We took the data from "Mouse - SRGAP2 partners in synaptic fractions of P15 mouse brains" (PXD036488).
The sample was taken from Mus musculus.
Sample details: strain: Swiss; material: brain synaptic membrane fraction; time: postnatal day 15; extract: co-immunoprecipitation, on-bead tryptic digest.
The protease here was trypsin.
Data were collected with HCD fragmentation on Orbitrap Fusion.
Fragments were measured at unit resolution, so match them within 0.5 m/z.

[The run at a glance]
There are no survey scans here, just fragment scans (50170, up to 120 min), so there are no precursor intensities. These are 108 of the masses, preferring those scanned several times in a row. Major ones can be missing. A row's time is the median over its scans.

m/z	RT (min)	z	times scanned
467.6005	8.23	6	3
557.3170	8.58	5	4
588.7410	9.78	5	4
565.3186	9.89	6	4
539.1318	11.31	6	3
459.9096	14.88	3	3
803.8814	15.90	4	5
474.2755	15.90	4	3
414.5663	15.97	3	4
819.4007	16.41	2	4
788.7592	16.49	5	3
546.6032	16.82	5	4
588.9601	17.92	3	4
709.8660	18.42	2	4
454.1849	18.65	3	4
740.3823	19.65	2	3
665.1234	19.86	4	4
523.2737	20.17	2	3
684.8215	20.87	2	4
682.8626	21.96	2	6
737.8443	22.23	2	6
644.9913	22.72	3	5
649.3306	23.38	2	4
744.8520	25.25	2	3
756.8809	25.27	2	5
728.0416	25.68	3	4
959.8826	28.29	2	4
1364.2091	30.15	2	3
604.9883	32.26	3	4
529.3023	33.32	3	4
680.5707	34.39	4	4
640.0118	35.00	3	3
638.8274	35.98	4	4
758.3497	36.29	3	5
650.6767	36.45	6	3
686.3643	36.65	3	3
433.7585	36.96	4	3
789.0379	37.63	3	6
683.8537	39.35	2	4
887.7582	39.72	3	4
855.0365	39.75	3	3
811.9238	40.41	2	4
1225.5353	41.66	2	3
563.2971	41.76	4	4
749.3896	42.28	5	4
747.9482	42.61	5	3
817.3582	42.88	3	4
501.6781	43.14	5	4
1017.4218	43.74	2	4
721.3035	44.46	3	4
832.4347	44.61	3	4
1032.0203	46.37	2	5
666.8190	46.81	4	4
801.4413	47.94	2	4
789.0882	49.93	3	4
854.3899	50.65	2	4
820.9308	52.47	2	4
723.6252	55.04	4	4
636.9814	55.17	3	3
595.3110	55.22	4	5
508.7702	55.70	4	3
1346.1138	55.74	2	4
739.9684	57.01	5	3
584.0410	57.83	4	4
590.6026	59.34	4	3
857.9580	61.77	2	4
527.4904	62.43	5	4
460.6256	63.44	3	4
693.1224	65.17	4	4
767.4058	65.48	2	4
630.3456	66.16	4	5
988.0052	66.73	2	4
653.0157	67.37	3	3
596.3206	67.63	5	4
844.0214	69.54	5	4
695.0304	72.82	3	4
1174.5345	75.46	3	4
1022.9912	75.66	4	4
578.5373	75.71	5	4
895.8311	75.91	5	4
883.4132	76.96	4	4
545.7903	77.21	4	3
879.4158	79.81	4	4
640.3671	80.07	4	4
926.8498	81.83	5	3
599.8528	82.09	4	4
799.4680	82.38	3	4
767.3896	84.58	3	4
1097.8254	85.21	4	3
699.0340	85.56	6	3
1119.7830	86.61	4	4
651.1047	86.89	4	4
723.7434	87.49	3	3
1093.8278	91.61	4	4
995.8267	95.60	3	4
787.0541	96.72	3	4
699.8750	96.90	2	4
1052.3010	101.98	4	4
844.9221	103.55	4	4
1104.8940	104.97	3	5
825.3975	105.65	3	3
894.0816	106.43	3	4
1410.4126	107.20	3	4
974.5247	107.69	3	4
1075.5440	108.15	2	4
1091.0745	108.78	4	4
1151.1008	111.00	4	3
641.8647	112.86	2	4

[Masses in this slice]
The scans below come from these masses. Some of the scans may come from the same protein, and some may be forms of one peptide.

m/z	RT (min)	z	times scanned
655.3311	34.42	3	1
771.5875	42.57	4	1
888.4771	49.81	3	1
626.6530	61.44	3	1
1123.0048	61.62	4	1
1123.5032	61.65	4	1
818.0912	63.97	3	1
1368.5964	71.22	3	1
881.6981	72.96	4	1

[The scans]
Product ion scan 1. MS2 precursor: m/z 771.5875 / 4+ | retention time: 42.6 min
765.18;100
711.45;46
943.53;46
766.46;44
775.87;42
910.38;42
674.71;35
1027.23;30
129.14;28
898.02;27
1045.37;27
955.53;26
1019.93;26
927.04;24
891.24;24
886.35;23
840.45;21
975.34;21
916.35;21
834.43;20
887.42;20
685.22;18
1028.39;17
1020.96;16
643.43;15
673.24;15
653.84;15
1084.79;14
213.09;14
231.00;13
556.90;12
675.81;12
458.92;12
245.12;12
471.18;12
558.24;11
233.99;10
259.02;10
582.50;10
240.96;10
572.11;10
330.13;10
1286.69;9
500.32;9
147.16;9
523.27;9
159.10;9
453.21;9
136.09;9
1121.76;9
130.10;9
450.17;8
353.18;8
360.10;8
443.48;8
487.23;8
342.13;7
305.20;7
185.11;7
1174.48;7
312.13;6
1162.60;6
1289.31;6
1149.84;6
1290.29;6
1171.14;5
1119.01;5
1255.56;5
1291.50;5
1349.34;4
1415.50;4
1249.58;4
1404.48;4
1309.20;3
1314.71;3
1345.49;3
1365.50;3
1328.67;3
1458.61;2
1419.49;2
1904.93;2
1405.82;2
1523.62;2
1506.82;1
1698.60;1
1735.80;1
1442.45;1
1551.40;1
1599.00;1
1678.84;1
Interpretation: KSGPTSDNEEEDDEEDGSYLHPSLFASK - 99%
Protein: Splicing factor, suppressor of white-apricot homolog (Sfswap, Q3USH5)
What each peak is:
711.45 y13²⁺
766.46 y20³⁺
775.87 y14²⁺
1027.23 b10-H2O
129.14 y1-H2O
898.02 y16²⁺
1045.37 b10
955.53 y17²⁺
1019.93 y18²⁺
927.04 b25³⁺
886.35 y8
840.45 y15²⁺ or b23³⁺
916.35 b9
673.24 b7
653.84 y12²⁺
1084.79 y19²⁺
458.92 b9²⁺
245.12 a3
471.18 b5
558.24 b6
233.99 y2
500.32 y9²⁺
147.16 y1
523.27 b10²⁺
453.21 b5-H2O
136.09 Y immonium
353.18 b4-NH3
342.13 a4
305.20 y3
1174.48 b11
1162.60 y10
1289.31 b12
1290.29 b12 iso1
1249.58 y11
1404.48 b13

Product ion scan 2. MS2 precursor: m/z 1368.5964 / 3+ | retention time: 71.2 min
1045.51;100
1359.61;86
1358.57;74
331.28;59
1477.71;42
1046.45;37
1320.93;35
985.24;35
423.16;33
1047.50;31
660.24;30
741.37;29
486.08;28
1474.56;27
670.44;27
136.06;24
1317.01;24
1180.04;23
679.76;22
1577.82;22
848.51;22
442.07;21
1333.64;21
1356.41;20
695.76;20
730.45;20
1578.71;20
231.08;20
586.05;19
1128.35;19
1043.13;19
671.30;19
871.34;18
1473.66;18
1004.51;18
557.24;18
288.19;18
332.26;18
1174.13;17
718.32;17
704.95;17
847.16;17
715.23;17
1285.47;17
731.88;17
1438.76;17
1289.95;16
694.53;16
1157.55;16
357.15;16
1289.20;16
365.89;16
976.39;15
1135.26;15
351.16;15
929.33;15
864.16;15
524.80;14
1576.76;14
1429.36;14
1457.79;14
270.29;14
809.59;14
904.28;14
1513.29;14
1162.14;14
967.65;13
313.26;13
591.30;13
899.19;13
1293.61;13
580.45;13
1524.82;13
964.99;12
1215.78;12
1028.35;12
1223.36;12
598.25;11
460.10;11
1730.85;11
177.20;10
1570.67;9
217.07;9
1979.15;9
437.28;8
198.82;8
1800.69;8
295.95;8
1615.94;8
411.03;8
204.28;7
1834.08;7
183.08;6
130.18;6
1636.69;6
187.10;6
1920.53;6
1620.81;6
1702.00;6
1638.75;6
Interpretation: RLSEALAEDGNYSAVGFTYGSDYYDPSEPTEEEEPSK via the M+1 peak - 35%; else RLSEALAEDGN(deam)YSAVGFTYGSDYYDPSEPTEEEEPSK - 20%
Protein: Splicing factor, suppressor of white-apricot homolog (Sfswap, Q3USH5), if the peptide is right
What each peak is for the first candidate:
1045.51 y9
1358.57 y12
331.28 y3
1477.71 b14
1046.45 y9 iso1
985.24 b9
660.24 b12²⁺
741.37 b7
486.08 b4
1474.56 y26²⁺
670.44 b6
136.06 Y immonium
679.76 y12²⁺
1473.66 y13
557.24 b5
718.32 y6
847.16 y7
1157.55 y10-NH3
357.15 b3
1576.76 b15
270.29 b2
1162.14 y20²⁺
313.26 y3-H2O
1028.35 y9-NH3
460.10 y4
217.07 y2-NH3
1979.15 b36²⁺
1615.94 b16-H2O
130.18 y1-NH3
1636.69 y14

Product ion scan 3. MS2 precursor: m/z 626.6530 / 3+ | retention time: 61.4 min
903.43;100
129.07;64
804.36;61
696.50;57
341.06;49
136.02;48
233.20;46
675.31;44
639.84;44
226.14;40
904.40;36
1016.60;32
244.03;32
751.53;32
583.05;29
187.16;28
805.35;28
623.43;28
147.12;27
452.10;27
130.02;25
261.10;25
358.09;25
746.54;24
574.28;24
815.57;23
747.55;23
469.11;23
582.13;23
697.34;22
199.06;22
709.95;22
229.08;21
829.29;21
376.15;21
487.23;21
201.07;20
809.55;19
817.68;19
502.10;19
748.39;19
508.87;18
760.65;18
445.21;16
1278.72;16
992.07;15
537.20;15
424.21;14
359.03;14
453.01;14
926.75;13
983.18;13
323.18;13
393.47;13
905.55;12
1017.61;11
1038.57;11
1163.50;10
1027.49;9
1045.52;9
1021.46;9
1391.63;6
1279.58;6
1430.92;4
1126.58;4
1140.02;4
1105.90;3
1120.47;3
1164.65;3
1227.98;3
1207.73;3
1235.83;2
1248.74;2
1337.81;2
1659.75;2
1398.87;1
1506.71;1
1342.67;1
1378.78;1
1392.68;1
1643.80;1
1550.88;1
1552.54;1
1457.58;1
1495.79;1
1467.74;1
Interpretation: ENDQLDFIVETEGLKK - 99%
Protein: Tripartite motif-containing protein 2 (Trim2, Q9ESN6)
What each peak is:
903.43 y8
129.07 y1-H2O
804.36 y7
696.50 y12²⁺
341.06 b3-H2O
675.31 y6
639.84 y11²⁺
904.40 y8 iso1
1016.60 y9
244.03 b2
751.53 y13-H2O²⁺
805.35 y7 iso1
147.12 y1
452.10 y8²⁺
358.09 b6²⁺
574.28 y5
469.11 b4-H2O
582.13 b5-H2O or y10²⁺
487.23 b4
817.68 y14²⁺
508.87 y9²⁺
760.65 y13²⁺
445.21 y4
1278.72 y11
1017.61 y9 iso1
1163.50 y10
1391.63 y12
1279.58 y11 iso1
1164.65 y10 iso1
1392.68 y12 iso1

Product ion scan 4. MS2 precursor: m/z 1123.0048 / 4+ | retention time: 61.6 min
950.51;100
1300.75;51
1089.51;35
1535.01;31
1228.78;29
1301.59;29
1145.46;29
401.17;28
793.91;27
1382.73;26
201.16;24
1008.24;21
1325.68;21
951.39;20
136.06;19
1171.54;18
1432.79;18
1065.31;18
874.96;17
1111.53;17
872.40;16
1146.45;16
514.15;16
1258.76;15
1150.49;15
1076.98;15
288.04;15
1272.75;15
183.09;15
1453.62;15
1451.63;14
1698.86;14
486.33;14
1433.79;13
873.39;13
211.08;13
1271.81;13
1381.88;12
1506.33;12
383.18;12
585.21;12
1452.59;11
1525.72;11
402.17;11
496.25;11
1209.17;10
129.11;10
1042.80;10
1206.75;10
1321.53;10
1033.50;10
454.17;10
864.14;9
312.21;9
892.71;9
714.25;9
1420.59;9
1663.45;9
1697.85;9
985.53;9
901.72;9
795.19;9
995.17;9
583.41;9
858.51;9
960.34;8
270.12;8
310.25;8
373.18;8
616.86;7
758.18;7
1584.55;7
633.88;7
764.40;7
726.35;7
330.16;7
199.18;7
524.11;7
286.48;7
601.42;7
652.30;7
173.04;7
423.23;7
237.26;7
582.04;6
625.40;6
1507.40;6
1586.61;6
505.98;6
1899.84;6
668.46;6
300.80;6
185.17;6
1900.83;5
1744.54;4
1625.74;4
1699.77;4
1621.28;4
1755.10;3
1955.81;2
Interpretation: LSEALAEDGNYSAVGFTYGSDYYDPSEPTEEEEPSKQREK via the M+1 peak - 98%
Protein: Splicing factor, suppressor of white-apricot homolog (Sfswap, Q3USH5)
What each peak is:
950.51 y16²⁺
1300.75 y22²⁺
1089.51 y18²⁺
1535.01 y26²⁺
1228.78 y20²⁺ or b23-H2O²⁺
1145.46 b11-H2O
401.17 b4
793.91 y13²⁺
201.16 b2
1008.24 y17²⁺ or b20-H2O²⁺
1325.68 y35³⁺
136.06 Y immonium
1432.79 y24²⁺
872.40 y7
514.15 b5
183.09 b2-H2O
1451.63 b27²⁺
486.33 a5
1271.81 y21²⁺
1381.88 y23²⁺
1506.33 y25²⁺
383.18 b4-H2O
585.21 b6
1525.72 y26-H2O²⁺
496.25 b5-H2O
129.11 y1-H2O
1321.53 b13
312.21 b3-H2O
714.25 b7
1420.59 b14
1663.45 y29²⁺
1697.85 a17 or y14-H2O
858.51 y14²⁺ or a9
373.18 a4
1584.55 y27²⁺
330.16 b3
173.04 a2
1586.61 y13
1899.84 y16
1955.81 b36-H2O²⁺

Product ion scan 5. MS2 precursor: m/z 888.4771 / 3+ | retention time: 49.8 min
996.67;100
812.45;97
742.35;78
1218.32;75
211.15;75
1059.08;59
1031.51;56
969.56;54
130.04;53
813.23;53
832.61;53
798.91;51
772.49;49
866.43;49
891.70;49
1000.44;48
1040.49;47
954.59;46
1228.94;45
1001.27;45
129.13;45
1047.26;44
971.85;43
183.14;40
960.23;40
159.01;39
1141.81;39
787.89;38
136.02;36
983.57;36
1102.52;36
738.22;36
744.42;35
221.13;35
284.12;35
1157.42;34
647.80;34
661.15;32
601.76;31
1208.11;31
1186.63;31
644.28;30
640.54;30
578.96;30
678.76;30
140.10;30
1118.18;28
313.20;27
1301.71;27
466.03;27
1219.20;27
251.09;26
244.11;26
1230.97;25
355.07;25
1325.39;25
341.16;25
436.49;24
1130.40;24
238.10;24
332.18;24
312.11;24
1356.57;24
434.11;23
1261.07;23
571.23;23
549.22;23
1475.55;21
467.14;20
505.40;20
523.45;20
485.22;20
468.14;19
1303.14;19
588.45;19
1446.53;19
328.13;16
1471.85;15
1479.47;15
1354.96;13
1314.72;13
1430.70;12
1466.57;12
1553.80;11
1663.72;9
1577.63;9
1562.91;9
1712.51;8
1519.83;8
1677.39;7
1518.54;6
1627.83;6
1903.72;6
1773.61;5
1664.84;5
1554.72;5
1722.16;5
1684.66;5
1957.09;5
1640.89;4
Interpretation: (ac)-SVPSALM(ox)KQPPIQSTAGAVPVRNEK - 99%
Protein: Microfibrillar-associated protein 1A (Mfap1a, C0HKD8)
What each peak is:
812.45 b15²⁺ or y23³⁺
742.35 y6
1218.32 y23²⁺
969.56 y9
130.04 b1
832.61 y16²⁺
1000.44 b9
1040.49 y10
129.13 y1-H2O
744.42 b7
678.76 y13²⁺
1356.57 y13
571.23 y11²⁺
549.22 b10²⁺

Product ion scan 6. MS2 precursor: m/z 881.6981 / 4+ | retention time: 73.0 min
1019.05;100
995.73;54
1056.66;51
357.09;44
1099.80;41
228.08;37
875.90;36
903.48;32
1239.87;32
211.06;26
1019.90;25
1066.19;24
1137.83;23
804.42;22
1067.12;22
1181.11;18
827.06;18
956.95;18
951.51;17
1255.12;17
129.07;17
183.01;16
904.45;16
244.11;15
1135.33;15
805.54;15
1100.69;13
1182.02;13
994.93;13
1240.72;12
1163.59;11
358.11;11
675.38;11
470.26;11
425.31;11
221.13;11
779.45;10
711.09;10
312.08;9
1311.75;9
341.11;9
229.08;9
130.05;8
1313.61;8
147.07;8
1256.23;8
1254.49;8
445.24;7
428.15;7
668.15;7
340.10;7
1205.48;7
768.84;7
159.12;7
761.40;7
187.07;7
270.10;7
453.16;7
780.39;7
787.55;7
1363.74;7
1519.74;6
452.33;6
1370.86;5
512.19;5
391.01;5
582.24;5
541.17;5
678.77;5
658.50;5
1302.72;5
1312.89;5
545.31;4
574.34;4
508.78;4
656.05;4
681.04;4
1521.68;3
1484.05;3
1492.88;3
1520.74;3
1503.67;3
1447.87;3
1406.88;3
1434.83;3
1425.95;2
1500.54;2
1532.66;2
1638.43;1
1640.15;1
Against scan 3, this peptide measures about 1645.83 Da heavier. The peaks in common include scan 3's y1, y4, y5, y6, y7, y8, y9²⁺ and y10. Moved by the same mass, divided by the ion's charge: scan 3's b6²⁺ to 1181.11 (b20²⁺ here).
Interpretation: LNELADQDFPLHPRENDQLDFIVETEGLKK - 99%
Protein: Tripartite motif-containing protein 2 (Trim2, Q9ESN6)
What each peak is:
1019.05 y26³⁺
1056.66 y27³⁺
357.09 b3
1099.80 y28³⁺
228.08 b2
875.90 y22³⁺
903.48 y8
1239.87 y21²⁺
211.06 b2-NH3
1066.19 y18²⁺
1137.83 y29³⁺
804.42 y7
1181.11 b20²⁺
827.06 y21³⁺
956.95 y24³⁺
129.07 y1-H2O
904.45 y8 iso1
805.54 y7 iso1
1163.59 y10
358.11 b3 iso1
675.38 y6
470.26 b4
711.09 y18³⁺
1313.61 y22²⁺
147.07 y1
1254.49 b21²⁺
445.24 y4
340.10 b3-NH3
453.16 b4-NH3
1519.74 y13
1370.86 y23²⁺
582.24 y10²⁺
541.17 b5
678.77 y17³⁺
574.34 y5
508.78 y9²⁺
1520.74 y13 iso1
1434.83 y24²⁺

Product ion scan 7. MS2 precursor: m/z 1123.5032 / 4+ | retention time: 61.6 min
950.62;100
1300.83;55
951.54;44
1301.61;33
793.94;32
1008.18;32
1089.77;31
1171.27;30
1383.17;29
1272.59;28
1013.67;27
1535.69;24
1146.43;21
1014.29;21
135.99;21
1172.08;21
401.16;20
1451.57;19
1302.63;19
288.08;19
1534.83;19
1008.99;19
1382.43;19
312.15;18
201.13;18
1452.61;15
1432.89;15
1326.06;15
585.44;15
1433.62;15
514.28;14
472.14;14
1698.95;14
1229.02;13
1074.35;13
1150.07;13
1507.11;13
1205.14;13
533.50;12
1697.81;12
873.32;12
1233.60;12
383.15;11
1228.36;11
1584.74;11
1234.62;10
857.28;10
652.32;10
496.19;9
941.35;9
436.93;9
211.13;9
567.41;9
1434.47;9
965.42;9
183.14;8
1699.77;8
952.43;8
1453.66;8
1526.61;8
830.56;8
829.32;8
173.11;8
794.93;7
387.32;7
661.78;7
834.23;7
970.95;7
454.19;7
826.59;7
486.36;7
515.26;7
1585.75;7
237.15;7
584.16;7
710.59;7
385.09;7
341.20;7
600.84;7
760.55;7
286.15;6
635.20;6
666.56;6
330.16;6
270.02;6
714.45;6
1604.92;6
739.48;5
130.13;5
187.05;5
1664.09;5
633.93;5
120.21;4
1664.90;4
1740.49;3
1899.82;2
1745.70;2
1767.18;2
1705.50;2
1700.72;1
Interpretation: LSEALAEDGNYSAVGFTYGSDYYDPSEPTEEEEPSKQREK via the M+3 peak - 75%; else LSEALAEDGNYSAVGFTYGSDYYDPSEPTEEEEPSKQ(deam)REK via the M+2 peak - 10%
Protein: Splicing factor, suppressor of white-apricot homolog (Sfswap, Q3USH5)
What each peak is for the first candidate:
950.62 y16²⁺
1300.83 y22²⁺
793.94 y13²⁺
1008.18 b20-H2O²⁺ or y17²⁺
1089.77 y18²⁺
1171.27 y19²⁺
1146.43 b11-NH3
135.99 Y immonium
401.16 b4
1451.57 b27²⁺
1534.83 y26²⁺
1382.43 y23²⁺
312.15 b3-H2O
201.13 b2
1432.89 y24²⁺
585.44 b6
514.28 b5
1074.35 b21²⁺ or y28-H2O³⁺
1697.81 y14-H2O or a17
1233.60 b12-NH3
383.15 b4-H2O
1228.36 y20²⁺ or b23-H2O²⁺
1234.62 b12-NH3 iso1
496.19 b5-H2O
436.93 y7²⁺
567.41 b6-H2O
183.14 b2-H2O
829.32 b8
173.11 a2
486.36 a5
330.16 b3
714.45 b7
130.13 y1-NH3
120.21 F immonium
1899.82 y16

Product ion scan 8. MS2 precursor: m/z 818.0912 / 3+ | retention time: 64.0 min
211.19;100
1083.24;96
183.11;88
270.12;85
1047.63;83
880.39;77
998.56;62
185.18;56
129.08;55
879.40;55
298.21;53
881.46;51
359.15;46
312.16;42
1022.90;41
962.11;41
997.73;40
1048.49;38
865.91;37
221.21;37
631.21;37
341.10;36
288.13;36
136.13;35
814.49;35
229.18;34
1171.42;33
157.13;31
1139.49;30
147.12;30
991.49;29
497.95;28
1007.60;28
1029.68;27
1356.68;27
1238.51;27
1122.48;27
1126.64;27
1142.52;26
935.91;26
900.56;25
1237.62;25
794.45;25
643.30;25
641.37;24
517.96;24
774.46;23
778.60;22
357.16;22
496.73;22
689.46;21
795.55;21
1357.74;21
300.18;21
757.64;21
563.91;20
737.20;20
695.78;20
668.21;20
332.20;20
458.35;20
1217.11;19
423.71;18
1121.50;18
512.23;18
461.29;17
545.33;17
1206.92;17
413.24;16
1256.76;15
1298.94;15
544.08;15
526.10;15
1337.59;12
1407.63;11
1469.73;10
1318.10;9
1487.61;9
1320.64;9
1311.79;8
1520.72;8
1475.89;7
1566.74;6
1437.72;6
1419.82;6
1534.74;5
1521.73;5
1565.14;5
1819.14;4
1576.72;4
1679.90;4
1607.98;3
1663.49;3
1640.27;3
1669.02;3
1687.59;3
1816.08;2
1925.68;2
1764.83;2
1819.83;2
Interpretation: SSLAVADSDHLTIYNAYLGWKK - 99%
Protein: ATP-dependent RNA helicase DHX29 (Dhx29, Q6PGC1)
What each peak is:
1083.24 y19²⁺
270.12 b3-H2O
1047.63 y18²⁺
129.08 y1-H2O
359.15 b4
997.73 y17²⁺
631.21 y5
341.10 b4-H2O
288.13 b3
136.13 Y immonium
157.13 b2-H2O
1139.49 y20²⁺
147.12 y1
1356.68 y11
1142.52 y9
1237.62 y10-H2O
794.45 y6
1357.74 y11 iso1
737.20 b14²⁺
458.35 b5
423.71 b9²⁺
461.29 y3
1469.73 y12

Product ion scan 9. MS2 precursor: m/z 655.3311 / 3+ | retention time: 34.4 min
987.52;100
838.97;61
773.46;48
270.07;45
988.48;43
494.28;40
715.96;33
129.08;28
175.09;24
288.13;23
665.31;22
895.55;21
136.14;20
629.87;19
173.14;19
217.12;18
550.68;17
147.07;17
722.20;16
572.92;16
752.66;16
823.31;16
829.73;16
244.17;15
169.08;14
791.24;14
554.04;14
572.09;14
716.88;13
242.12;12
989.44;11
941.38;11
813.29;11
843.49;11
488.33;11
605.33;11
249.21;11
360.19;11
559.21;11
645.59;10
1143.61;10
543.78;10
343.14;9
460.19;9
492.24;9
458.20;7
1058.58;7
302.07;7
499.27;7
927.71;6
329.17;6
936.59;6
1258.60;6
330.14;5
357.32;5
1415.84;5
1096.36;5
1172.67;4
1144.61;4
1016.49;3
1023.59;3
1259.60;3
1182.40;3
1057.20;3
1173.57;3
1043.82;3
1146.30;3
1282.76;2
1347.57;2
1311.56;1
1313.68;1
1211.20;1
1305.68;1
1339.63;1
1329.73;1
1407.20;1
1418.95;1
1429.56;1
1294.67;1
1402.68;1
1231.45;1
Interpretation: SSLMDTADGVPVNSRVSTK - 99%
Protein: Disco-interacting protein 2 homolog B (Dip2b, Q3UH60)
What each peak is:
987.52 y9
838.97 y16²⁺
773.46 y15²⁺
270.07 b3-H2O
988.48 y9 iso1
494.28 y9²⁺
715.96 y14²⁺
129.08 y1-H2O
175.09 b2
288.13 b3
665.31 y13²⁺
895.55 y17²⁺
629.87 y12²⁺
147.07 y1
791.24 y7
1143.61 y11
543.78 y10²⁺
1258.60 y12
1144.61 y11 iso1
1259.60 y12 iso1
1329.73 y13

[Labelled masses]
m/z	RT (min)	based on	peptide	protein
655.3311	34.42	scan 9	SSLMDTADGVPVNSRVSTK	Dip2b
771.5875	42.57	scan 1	KSGPTSDNEEEDDEEDGSYLHPSLFASK	Sfswap
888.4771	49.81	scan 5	(ac)-SVPSALM(ox)KQPPIQSTAGAVPVRNEK	Mfap1a
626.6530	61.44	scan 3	ENDQLDFIVETEGLKK	Trim2
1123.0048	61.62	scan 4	LSEALAEDGNYSAVGFTYGSDYYDPSEPTEEEEPSKQREK via the M+1 peak	Sfswap
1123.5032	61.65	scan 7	LSEALAEDGNYSAVGFTYGSDYYDPSEPTEEEEPSKQREK via the M+3 peak (uncertain)	Sfswap
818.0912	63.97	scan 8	SSLAVADSDHLTIYNAYLGWKK	Dhx29
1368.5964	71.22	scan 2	RLSEALAEDGNYSAVGFTYGSDYYDPSEPTEEEEPSK via the M+1 peak (only a guess)	Sfswap, if the peptide is right
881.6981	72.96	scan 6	LNELADQDFPLHPRENDQLDFIVETEGLKK	Trim2

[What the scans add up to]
- Scans 1, 4 and 7: 2 peptides of Splicing factor, suppressor of white-apricot homolog (Sfswap, Q3USH5). These scans cover residues 136-175 and 278-305 of its 945 residues. Scan 2 may belong here too.
- Scans 3 and 6: 2 peptides of Tripartite motif-containing protein 2 (Trim2, Q9ESN6). These scans cover residues 281-310 of its 744 residues.